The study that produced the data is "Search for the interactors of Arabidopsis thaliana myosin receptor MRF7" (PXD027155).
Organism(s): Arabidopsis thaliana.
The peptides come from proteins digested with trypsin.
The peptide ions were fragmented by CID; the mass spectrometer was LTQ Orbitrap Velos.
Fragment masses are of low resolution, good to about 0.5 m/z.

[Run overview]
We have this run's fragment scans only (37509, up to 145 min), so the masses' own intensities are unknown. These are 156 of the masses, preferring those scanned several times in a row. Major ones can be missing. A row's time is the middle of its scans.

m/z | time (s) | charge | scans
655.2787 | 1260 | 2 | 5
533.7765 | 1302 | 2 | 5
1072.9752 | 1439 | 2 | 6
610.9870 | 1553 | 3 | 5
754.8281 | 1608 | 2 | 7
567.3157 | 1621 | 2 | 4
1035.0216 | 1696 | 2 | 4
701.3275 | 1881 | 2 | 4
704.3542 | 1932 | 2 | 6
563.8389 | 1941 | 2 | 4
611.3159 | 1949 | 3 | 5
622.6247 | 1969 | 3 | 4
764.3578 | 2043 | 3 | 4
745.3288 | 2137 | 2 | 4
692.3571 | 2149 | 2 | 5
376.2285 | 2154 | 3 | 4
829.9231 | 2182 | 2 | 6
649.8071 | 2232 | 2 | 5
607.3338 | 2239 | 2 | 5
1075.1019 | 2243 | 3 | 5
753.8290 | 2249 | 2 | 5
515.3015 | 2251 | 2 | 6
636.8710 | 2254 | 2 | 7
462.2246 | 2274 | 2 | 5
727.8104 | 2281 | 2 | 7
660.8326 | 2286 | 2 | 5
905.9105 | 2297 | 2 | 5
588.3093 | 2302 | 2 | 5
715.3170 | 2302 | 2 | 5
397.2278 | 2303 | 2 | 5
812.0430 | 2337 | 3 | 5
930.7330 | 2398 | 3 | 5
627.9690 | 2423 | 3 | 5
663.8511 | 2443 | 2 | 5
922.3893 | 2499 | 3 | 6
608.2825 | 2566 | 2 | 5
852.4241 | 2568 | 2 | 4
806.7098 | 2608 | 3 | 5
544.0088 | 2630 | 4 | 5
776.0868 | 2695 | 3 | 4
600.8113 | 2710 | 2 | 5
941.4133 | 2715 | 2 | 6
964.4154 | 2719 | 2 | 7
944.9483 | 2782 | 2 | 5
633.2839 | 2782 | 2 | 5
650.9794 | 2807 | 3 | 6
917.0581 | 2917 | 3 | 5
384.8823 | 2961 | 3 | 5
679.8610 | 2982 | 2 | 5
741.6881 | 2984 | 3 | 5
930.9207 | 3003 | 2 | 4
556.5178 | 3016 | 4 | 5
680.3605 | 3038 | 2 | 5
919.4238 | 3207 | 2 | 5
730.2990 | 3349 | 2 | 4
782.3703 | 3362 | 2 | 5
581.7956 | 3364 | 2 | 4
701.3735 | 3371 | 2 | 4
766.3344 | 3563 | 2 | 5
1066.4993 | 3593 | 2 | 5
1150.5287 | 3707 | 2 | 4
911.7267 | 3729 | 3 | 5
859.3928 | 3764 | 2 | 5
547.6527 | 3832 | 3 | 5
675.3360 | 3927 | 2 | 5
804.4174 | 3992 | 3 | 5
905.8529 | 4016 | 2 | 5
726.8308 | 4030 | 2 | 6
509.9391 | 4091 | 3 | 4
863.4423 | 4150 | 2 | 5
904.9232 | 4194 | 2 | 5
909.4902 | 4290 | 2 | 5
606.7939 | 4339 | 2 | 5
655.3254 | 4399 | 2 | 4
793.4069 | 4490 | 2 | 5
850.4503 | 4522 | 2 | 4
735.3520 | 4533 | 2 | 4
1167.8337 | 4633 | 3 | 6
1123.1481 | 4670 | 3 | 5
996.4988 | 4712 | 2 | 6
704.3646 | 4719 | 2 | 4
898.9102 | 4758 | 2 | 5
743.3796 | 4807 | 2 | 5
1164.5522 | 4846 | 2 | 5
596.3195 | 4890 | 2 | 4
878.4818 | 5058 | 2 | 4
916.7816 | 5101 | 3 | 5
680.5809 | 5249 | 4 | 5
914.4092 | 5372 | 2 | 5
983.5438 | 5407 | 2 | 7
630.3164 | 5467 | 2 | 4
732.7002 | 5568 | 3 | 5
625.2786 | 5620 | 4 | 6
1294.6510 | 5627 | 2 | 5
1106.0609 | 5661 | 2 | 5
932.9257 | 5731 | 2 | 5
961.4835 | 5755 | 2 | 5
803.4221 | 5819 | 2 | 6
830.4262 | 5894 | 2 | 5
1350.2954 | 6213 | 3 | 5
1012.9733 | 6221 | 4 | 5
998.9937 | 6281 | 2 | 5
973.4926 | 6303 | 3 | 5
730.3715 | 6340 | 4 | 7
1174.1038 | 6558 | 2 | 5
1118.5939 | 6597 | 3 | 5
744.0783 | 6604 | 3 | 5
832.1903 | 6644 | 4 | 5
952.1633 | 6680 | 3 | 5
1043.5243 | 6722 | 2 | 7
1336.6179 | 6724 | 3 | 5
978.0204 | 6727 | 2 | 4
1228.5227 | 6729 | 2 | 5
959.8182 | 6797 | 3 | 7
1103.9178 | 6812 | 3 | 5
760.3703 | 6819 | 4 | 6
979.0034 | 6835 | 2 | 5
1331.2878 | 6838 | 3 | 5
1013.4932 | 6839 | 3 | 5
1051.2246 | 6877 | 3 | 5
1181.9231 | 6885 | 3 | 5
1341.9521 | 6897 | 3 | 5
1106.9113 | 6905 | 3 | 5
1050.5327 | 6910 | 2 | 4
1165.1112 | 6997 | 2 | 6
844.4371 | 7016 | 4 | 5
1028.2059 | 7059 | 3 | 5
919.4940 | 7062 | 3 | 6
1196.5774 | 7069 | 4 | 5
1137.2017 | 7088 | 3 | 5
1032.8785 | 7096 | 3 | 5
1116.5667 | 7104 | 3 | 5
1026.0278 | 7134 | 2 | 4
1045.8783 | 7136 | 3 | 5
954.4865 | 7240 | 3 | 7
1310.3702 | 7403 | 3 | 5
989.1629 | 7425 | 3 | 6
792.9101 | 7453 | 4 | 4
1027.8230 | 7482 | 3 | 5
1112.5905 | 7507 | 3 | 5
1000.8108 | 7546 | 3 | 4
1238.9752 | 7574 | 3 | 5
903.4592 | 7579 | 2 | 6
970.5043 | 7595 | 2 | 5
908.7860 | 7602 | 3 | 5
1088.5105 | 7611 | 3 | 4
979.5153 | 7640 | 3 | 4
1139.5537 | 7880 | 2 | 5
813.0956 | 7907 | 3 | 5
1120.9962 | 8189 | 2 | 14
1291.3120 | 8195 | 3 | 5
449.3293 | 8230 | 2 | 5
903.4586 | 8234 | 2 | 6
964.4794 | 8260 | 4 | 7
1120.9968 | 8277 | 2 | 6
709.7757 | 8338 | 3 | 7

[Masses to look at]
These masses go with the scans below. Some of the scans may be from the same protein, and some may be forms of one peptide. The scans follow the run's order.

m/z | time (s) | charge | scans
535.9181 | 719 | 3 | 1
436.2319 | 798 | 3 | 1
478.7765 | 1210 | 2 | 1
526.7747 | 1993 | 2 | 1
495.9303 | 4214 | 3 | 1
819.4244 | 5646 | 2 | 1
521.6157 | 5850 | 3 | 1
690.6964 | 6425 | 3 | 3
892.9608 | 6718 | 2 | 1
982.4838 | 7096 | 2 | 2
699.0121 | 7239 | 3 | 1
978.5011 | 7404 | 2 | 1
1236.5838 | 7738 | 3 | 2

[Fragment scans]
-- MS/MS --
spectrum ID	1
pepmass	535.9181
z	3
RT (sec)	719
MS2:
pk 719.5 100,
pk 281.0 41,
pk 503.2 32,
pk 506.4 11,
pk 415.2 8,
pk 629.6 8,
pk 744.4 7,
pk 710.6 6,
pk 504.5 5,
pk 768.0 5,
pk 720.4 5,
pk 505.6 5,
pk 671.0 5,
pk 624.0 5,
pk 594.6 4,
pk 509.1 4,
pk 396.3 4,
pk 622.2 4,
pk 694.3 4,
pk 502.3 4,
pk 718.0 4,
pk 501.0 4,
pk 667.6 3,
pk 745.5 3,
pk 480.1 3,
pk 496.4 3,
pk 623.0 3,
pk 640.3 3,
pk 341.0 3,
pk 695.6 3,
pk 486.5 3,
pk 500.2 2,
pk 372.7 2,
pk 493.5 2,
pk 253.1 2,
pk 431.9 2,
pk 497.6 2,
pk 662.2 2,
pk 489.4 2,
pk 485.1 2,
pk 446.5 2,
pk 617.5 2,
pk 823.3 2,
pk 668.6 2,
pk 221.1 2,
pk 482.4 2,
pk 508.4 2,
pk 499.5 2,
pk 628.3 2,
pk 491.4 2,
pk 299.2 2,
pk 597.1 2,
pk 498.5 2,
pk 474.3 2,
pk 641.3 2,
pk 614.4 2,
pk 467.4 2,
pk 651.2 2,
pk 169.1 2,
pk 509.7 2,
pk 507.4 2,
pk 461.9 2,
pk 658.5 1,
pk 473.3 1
What each peak is: 281.0 y5 2+; 744.4 y7; 372.7 y7 2+; 415.2 y11 3+; 719.5 y13 2+; 768.0 y14 2+; 500.2 b5; 506.4 y14-H2O 3+; 745.5 y7 13C
Candidate sequences: {"APPPHSC(+57.02)DPSNPTTK": "99%"}
Source protein: Probable beta-D-xylosidase 7 (BXL7, Q9SGZ5)

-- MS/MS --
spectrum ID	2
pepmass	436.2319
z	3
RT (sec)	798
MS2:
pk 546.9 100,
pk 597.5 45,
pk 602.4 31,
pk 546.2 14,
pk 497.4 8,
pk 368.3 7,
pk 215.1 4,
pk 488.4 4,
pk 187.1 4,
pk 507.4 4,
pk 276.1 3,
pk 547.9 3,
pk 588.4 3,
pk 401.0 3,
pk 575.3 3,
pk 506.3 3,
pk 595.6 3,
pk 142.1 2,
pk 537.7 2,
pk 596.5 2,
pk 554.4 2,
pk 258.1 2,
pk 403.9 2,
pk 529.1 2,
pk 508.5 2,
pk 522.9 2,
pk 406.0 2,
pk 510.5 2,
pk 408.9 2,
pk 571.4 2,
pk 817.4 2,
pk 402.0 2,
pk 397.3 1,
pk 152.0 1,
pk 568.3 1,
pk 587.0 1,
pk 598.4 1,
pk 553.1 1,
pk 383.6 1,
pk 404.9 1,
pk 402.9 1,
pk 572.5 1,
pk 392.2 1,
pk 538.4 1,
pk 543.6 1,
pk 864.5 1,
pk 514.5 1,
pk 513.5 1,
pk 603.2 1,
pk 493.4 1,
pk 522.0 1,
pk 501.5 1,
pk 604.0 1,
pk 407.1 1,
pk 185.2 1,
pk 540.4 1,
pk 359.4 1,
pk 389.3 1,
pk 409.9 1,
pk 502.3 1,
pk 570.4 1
What each peak is: 276.1 y2; 506.3 y4; 368.3 y6 2+; 497.4 y8 2+; 546.9 y9 2+; 597.5 y10 2+; 215.1 b2; 588.4 y10-H2O 2+; 507.4 b9-H2O 2+; 187.1 a2
Candidate sequences: {"LTVEETKTEEK": "99%"}
Source protein: Ran-binding protein 1 homolog a (RANBP1A, Q9LMK7)

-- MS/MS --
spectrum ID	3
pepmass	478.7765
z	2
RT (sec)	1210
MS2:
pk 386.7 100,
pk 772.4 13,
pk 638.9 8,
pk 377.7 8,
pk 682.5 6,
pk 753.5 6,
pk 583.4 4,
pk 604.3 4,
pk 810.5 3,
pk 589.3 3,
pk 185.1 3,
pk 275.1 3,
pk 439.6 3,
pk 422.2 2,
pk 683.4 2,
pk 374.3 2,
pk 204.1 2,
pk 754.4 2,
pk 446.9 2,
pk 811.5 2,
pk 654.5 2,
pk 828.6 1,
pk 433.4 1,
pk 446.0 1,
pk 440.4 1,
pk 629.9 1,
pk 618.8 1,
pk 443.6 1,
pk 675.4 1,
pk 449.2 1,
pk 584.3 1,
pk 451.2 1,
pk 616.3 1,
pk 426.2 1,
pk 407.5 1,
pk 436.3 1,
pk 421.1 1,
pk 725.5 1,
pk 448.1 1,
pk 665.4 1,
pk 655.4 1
What each peak is: 604.3 y5; 772.4 y7; 386.7 y7 2+; 422.2 y8 2+; 185.1 b2; 583.4 b6; 810.5 b8; 377.7 y7-H2O 2+; 584.3 b6 13C; 811.5 b8 13C
Candidate sequences: {"IAPATENLK": "99%"}
Source protein: Phosphatase IMPL1, chloroplastic (IMPL1, Q94F00)

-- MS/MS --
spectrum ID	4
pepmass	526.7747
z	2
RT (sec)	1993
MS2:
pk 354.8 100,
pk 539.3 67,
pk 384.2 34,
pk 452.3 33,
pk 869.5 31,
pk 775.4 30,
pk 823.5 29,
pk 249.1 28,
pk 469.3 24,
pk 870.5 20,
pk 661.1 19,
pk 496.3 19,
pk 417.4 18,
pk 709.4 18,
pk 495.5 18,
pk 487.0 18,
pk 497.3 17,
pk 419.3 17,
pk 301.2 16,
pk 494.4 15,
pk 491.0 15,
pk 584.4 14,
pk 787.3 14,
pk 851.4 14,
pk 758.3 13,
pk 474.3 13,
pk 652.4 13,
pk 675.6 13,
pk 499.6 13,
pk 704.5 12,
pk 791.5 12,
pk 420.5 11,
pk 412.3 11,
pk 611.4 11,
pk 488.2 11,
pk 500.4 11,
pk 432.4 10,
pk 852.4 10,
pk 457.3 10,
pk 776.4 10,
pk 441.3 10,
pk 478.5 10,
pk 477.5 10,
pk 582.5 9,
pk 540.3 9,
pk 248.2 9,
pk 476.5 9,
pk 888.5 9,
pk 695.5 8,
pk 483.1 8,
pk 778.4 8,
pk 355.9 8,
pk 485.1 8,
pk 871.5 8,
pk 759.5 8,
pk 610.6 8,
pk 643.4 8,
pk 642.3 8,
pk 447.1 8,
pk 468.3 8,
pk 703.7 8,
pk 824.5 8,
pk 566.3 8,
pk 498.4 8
What each peak is: 248.2 y2; 452.3 y4; 539.3 y5; 652.4 y6; 709.4 y7; 823.5 y8; 384.2 b4-NH3; 496.3 b5-H2O; 787.3 b8-H2O; 888.5 b9-H2O; 540.3 y5 13C; 824.5 y8 13C
Candidate sequences: {"QTNGLSGFTK": "99%"}
Source protein: 1-deoxy-D-xylulose-5-phosphate synthase, chloroplastic (DXS, Q38854)

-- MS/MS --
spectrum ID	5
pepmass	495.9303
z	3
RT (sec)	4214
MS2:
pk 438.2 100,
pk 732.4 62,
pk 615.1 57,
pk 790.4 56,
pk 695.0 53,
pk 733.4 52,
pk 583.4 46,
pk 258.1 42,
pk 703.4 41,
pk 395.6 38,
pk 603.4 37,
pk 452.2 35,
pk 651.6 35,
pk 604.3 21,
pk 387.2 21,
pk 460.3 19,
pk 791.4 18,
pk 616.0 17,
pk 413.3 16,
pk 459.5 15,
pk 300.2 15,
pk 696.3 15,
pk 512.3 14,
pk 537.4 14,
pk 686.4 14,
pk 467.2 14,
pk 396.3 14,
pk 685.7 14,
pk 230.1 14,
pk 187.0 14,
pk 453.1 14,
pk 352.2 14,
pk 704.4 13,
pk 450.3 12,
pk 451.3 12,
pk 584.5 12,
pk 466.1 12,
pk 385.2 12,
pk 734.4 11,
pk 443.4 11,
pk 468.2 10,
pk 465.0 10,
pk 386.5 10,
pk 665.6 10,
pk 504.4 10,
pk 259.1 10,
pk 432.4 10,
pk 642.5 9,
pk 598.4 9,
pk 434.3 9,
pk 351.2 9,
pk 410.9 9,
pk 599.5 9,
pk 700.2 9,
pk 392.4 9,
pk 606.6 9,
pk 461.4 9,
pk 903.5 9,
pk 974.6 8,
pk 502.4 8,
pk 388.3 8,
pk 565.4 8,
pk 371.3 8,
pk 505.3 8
What each peak is: 351.2 y3; 452.2 y4; 703.4 y7; 352.2 y7 2+; 790.4 y8; 395.6 y8 2+; 903.5 y9; 974.6 y10; 537.4 y11 2+; 651.6 y13 2+; 695.0 y14 2+; 300.2 b3; 413.3 b4; 512.3 b5; 583.4 b6; 696.3 b7; 392.4 b8 2+; 565.4 b6-H2O; 453.1 y4 13C; 584.5 b6 13C; 704.4 y7 13C; 791.4 y8 13C
Candidate sequences: {"PSDLVALSGGHTFGK": "99%"}
Source protein: Peroxidase 34 (PER34, Q9SMU8) (or a close relative)

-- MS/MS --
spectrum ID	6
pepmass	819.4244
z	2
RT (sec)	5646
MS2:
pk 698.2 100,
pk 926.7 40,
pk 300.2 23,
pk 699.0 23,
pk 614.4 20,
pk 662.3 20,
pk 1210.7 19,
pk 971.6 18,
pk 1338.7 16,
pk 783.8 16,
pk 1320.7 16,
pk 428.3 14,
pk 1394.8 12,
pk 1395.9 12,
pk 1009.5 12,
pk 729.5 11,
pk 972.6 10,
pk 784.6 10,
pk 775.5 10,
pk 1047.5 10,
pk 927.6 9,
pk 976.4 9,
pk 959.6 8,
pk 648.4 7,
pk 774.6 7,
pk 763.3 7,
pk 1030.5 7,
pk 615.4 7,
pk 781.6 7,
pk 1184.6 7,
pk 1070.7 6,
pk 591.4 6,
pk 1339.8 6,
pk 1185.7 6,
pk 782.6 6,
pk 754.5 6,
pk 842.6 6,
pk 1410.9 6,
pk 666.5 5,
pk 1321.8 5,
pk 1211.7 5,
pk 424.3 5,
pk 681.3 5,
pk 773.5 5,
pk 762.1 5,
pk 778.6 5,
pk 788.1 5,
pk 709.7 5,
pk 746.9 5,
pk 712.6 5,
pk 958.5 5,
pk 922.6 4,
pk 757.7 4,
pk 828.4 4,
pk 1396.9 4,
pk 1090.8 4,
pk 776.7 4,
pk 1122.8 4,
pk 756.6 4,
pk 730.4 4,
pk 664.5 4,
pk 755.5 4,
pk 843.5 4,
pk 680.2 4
What each peak is: 300.2 y3; 428.3 y4; 591.4 y5; 662.3 y6; 775.5 y7; 922.6 y8; 1009.5 y9; 1122.8 y10; 976.4 b8; 1047.5 b9; 1210.7 b10; 1338.7 b11; 698.2 b6-H2O; 958.5 b8-H2O; 959.6 b8-NH3; 1030.5 b9-NH3; 1320.7 b11-H2O; 699.0 b6-H2O 13C; 776.7 y7 13C; 1211.7 b10 13C; 1339.8 b11 13C
Candidate sequences: {"QVQC(+57.02)ISFIAYKPPS": "99%"}
Source protein: Ribulose bisphosphate carboxylase small subunit 1A, chloroplastic (RBCS-1A, P10795) (or a close relative)

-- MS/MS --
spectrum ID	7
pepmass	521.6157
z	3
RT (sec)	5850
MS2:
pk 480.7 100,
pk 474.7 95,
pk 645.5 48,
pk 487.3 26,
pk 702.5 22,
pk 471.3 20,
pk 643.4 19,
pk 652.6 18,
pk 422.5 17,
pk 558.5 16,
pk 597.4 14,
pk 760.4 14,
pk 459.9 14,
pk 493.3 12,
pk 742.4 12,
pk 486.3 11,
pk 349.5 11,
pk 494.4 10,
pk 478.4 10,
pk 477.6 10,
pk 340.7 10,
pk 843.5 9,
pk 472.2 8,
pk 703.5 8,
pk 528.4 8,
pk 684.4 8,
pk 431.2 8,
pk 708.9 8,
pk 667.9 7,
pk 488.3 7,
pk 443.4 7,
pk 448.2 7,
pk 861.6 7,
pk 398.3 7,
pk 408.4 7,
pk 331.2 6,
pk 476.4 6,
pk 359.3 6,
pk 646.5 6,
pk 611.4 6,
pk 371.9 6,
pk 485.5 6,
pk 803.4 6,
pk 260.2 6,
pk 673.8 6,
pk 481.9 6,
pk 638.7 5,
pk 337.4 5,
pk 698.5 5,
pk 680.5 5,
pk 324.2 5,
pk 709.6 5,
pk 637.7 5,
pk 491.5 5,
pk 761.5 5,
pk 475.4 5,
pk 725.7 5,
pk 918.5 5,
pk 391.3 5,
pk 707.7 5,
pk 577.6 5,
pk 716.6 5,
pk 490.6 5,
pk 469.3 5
What each peak is: 260.2 y2; 359.3 y3; 487.3 y4; 558.5 y5; 645.5 y6; 760.4 y7; 861.6 y8; 324.2 b3; 471.3 b4; 528.4 b5; 702.5 b6; 803.4 b7; 918.5 b8; 459.9 b8 2+; 652.6 b12 2+; 708.9 b13 2+; 469.3 y4-H2O; 742.4 y7-H2O; 843.5 y8-H2O; 422.5 y8-H2O 2+; 684.4 b6-H2O; 643.4 b12-H2O 2+; 472.2 b4 13C; 488.3 y4 13C; 646.5 y6 13C; 703.5 b6 13C; 761.5 y7 13C
Candidate sequences: {"LPLFGC(+71.04)TDSAQVLK": "90%"}
Source protein: Ribulose bisphosphate carboxylase small subunit 1A, chloroplastic (RBCS-1A, P10795) (or a close relative)

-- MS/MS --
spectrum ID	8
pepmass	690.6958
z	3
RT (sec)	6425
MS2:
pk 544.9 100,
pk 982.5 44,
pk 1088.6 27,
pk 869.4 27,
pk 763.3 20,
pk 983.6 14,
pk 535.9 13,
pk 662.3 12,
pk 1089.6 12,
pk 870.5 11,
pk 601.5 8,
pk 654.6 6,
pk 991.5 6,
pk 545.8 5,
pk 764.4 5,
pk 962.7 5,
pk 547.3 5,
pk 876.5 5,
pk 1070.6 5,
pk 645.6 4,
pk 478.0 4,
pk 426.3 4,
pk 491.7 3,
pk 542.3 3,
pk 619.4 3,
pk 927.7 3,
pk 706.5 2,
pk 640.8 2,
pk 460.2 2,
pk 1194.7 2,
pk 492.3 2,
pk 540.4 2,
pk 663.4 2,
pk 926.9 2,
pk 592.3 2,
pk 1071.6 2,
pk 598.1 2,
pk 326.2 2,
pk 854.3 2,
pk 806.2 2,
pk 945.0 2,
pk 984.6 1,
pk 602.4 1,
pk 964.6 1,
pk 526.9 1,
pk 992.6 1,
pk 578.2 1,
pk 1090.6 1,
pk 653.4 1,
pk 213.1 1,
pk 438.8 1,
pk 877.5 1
What each peak is: 460.2 y4; 547.3 y5; 662.3 y6; 763.3 y7; 876.5 y8; 991.5 y9; 1088.6 y10; 544.9 y10 2+; 619.4 b5; 706.5 b6; 869.4 b7; 982.5 b8; 491.7 b8 2+; 1194.7 b10; 654.6 b11 2+; 1070.6 y10-H2O; 535.9 y10-H2O 2+; 663.4 y6 13C; 764.4 y7 13C; 877.5 y8 13C; 983.6 b8 13C; 992.6 y9 13C; 1071.6 y10-H2O 13C; 1089.6 y10 13C
Candidate sequences: {"KFETLSYLPDLTDSELAK": "99%"}
Source protein: Ribulose bisphosphate carboxylase small subunit 1A, chloroplastic (RBCS-1A, P10795)

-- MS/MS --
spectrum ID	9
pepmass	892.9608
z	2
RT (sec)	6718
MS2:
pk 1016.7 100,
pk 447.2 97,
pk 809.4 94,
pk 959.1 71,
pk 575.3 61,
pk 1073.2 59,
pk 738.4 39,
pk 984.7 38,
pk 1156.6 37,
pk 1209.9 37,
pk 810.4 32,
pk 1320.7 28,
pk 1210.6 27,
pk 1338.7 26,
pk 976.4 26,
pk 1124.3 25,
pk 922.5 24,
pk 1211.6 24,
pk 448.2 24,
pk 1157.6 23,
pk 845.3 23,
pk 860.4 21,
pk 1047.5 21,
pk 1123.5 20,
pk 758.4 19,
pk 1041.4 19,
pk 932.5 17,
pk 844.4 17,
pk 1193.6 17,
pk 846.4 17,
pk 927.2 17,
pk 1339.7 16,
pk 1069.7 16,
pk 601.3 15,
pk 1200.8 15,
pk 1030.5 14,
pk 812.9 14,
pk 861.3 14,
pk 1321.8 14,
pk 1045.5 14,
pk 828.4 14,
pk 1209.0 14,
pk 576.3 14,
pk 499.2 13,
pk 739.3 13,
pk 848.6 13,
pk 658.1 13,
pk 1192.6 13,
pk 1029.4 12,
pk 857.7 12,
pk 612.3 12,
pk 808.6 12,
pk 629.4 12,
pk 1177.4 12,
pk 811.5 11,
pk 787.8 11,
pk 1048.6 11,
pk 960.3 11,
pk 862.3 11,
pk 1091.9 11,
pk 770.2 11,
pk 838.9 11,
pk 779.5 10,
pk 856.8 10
Against scan 6, the neutral mass is about 147.07 Da heavier. Recurring here: scan 6's b8, b9, b10 and b11. Moved by the same mass: that scan's y3 to 447.2 (y4 here), y4 to 575.3 (y5 here), y5 to 738.4 (y6 here), y6 to 809.4 (y7 here), y7 to 922.5 (y8 here).
What each peak is: 447.2 y4; 575.3 y5; 738.4 y6; 809.4 y7; 922.5 y8; 1069.7 y9; 1156.6 y10; 779.5 y13 2+; 629.4 b5; 976.4 b8; 1047.5 b9; 1210.6 b10; 1338.7 b11; 499.2 b4-NH3; 612.3 b5-NH3; 845.3 b7-H2O; 1030.5 b9-NH3; 1192.6 b10-H2O; 1193.6 b10-NH3; 1320.7 b11-H2O; 601.3 a5; 448.2 y4 13C; 576.3 y5 13C; 739.3 y6 13C; 810.4 y7 13C; 1048.6 b9 13C; 1157.6 y10 13C; 1211.6 b10 13C; 1321.8 b11-H2O 13C; 1339.7 b11 13C
Candidate sequences: {"QVQC(+57.02)ISFIAYKPPSF": "99%"}
Source protein: Ribulose bisphosphate carboxylase small subunit 1A, chloroplastic (RBCS-1A, P10795) (or a close relative)

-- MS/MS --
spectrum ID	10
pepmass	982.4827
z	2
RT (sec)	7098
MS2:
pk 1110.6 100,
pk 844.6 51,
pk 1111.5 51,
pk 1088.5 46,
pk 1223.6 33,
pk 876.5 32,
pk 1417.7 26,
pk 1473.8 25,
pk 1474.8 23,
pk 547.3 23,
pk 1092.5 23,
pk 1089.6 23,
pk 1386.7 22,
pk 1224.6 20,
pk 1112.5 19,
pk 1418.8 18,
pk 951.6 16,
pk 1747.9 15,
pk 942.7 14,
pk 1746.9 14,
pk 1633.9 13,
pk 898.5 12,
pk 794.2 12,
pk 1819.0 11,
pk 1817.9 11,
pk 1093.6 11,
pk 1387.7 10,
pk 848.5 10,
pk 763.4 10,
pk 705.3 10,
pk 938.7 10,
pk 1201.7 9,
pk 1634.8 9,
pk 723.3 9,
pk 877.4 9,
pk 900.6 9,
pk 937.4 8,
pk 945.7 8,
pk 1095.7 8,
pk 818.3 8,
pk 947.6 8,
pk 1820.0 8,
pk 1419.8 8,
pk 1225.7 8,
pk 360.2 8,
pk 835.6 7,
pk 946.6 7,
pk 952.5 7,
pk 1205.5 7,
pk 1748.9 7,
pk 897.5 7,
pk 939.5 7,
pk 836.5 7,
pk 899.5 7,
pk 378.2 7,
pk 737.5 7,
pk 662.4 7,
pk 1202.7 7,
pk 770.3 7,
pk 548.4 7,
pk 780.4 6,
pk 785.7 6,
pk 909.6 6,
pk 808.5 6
Against scan 8, the neutral mass is about 106.11 Da lighter. The peaks in common include that scan's y5, y6, y7 and y8. Moved by the same mass: scan 8's b10 to 1088.5 (b9 here).
What each peak is: 547.3 y5; 662.4 y6; 763.4 y7; 876.5 y8; 1110.6 y10; 1223.6 y11; 1386.7 y12; 1473.8 y13; 737.5 y13 2+; 794.2 y14 2+; 844.6 y15 2+; 378.2 b3; 951.6 b8; 1088.5 b9; 1201.7 b10; 1417.7 b12; 1633.9 b14; 1746.9 b15; 1817.9 b16; 1092.5 y10-H2O; 835.6 y15-H2O 2+; 360.2 b3-H2O; 723.3 b6-H2O; 548.4 y5 13C; 877.4 y8 13C; 952.5 b8 13C; 1089.6 b9 13C; 1093.6 y10-H2O 13C; 1111.5 y10 13C; 1202.7 b10 13C; 1224.6 y11 13C; 1387.7 y12 13C; 1418.8 b12 13C; 1474.8 y13 13C; 1634.8 b14 13C; 1747.9 b15 13C; 1819.0 b16 13C
Candidate sequences: {"FETLSYLPDLTDSELAK plus a sodium ion in place of a proton (+21.982 Da), site not determined": "90%"}
Source protein: Ribulose bisphosphate carboxylase small subunit 1A, chloroplastic (RBCS-1A, P10795)

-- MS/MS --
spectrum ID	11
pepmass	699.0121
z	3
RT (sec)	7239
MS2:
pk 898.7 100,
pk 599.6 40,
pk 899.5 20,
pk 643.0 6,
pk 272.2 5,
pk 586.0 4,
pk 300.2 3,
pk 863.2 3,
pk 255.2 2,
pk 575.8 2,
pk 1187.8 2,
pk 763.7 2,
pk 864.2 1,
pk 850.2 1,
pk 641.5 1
What each peak is: 641.5 y5; 898.7 y14 2+; 599.6 y14 3+; 300.2 b2; 586.0 b9-H2O 2+; 272.2 a2
Candidate sequences: {"WIPC(+71.04)VEFELEHGFVYR": "35%"}
Source protein: Ribulose bisphosphate carboxylase small subunit 1A, chloroplastic (RBCS-1A, P10795) (or a close relative), if the peptide is right

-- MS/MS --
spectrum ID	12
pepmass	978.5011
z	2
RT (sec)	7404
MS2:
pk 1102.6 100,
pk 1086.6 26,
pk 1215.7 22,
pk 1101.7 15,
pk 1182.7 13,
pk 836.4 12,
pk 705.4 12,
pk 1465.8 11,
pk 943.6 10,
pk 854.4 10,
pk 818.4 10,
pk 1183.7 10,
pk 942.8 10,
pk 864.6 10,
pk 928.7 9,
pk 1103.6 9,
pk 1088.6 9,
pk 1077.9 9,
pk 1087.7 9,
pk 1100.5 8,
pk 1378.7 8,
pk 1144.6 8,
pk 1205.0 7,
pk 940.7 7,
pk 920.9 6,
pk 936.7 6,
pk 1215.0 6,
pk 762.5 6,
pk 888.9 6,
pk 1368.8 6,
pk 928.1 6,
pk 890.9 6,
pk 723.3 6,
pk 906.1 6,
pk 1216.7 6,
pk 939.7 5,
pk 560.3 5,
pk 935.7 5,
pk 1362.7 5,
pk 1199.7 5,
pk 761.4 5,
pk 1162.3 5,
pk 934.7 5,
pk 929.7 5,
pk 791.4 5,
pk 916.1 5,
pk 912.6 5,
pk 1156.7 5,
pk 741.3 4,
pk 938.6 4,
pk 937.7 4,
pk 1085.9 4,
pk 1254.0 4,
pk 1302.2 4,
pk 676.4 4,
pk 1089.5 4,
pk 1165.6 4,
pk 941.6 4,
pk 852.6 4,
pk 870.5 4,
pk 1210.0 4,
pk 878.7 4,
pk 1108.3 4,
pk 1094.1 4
What each peak is: 676.4 y6; 1102.6 y10; 1215.7 y11; 1378.7 y12; 1465.8 y13; 741.3 b6; 854.4 b7; 560.3 b5-H2O; 723.3 b6-H2O; 836.4 b7-H2O; 1103.6 y10 13C; 1216.7 y11 13C
Candidate sequences: {"FETLSYLPDLTDSE(+14.02)LAK": "20%", "FETLSYLPDLTD(+14.02)SELAK": "15%"}
Source protein: Ribulose bisphosphate carboxylase small subunit 1A, chloroplastic (RBCS-1A, P10795), if the peptide is right

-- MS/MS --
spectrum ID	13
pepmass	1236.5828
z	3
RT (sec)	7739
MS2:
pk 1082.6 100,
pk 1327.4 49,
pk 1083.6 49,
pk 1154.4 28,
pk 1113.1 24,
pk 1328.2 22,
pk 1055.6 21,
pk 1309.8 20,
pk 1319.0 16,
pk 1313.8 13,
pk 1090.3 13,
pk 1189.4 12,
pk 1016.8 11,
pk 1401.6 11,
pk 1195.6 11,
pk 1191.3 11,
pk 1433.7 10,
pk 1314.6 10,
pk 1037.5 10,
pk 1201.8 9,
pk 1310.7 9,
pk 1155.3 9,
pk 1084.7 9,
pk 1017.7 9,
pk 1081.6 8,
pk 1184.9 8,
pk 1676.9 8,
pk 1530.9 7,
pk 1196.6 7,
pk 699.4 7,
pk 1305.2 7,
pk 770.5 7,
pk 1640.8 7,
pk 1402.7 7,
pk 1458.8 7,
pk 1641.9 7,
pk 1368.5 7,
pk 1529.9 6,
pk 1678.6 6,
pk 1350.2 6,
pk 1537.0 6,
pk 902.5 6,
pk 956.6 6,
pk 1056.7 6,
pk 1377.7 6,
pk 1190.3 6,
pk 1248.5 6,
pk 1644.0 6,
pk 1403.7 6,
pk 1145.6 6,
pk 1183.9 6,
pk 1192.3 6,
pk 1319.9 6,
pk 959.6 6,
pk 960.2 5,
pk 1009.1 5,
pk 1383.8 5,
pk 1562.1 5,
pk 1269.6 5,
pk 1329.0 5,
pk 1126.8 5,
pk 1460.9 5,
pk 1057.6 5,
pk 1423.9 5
What each peak is: 699.4 y5; 770.5 y6; 1082.6 y9; 1195.6 y10; 1309.8 y12; 1640.8 y15; 902.5 y16 2+; 959.6 y17 2+; 1016.8 y18 2+; 1090.3 y19 2+; 1154.4 y21 2+; 1189.4 y22 2+; 1269.6 y23 2+; 1327.4 y24 2+; 956.6 b9; 1055.6 b10; 1401.6 b13; 1458.8 b14; 1529.9 b15; 1676.9 b16; 1313.8 b25 2+; 1037.5 b10-H2O; 1383.8 b13-H2O; 1191.3 b22-H2O 2+; 1056.7 b10 13C; 1083.6 y9 13C; 1196.6 y10 13C; 1310.7 y12 13C; 1402.7 b13 13C; 1530.9 b15 13C; 1641.9 y15 13C
Candidate sequences: {"GISLSEQQLVDC(+57.02)AGAFNNYGC(+57.02)NGGLPSQAFEYIK": "99%"}
Source protein: Thiol protease aleurain (ALEU, Q8H166)

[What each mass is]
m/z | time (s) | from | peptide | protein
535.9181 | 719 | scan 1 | APPPHSC(+57.02)DPSNPTTK | BXL7
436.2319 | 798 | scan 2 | LTVEETKTEEK | RANBP1A
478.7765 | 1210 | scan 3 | IAPATENLK | IMPL1
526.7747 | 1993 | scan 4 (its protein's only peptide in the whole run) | QTNGLSGFTK | DXS (rests on one peptide)
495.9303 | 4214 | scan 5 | PSDLVALSGGHTFGK | PER34 (or a close relative)
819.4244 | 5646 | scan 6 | QVQC(+57.02)ISFIAYKPPS | RBCS-1A (or a close relative)
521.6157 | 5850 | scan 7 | LPLFGC(+71.04)TDSAQVLK | RBCS-1A (or a close relative)
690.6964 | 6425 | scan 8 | KFETLSYLPDLTDSELAK | RBCS-1A
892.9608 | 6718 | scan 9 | QVQC(+57.02)ISFIAYKPPSF | RBCS-1A (or a close relative)
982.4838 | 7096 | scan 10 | FETLSYLPDLTDSELAK and a sodium ion in place of a proton (+21.982 Da), position not fixed by the fragments | RBCS-1A
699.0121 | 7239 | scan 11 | WIPC(+71.04)VEFELEHGFVYR (only a guess) | RBCS-1A (or a close relative), if the peptide is right
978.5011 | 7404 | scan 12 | FETLSYLPDLTDSE(+14.02)LAK (only a guess) | RBCS-1A, if the peptide is right
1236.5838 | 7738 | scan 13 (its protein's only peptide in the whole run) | GISLSEQQLVDC(+57.02)AGAFNNYGC(+57.02)NGGLPSQAFEYIK | ALEU (rests on one peptide)

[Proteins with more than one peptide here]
- Scans 6, 7, 8, 9 and 10: 5 peptides of Ribulose bisphosphate carboxylase small subunit 1A, chloroplastic (RBCS-1A, P10795). These scans cover residues 66-83, 127-140 and 164-178 of its 180 residues. 3 of the peptides could also come from a close relative. Scans 11 and 12 may belong here too.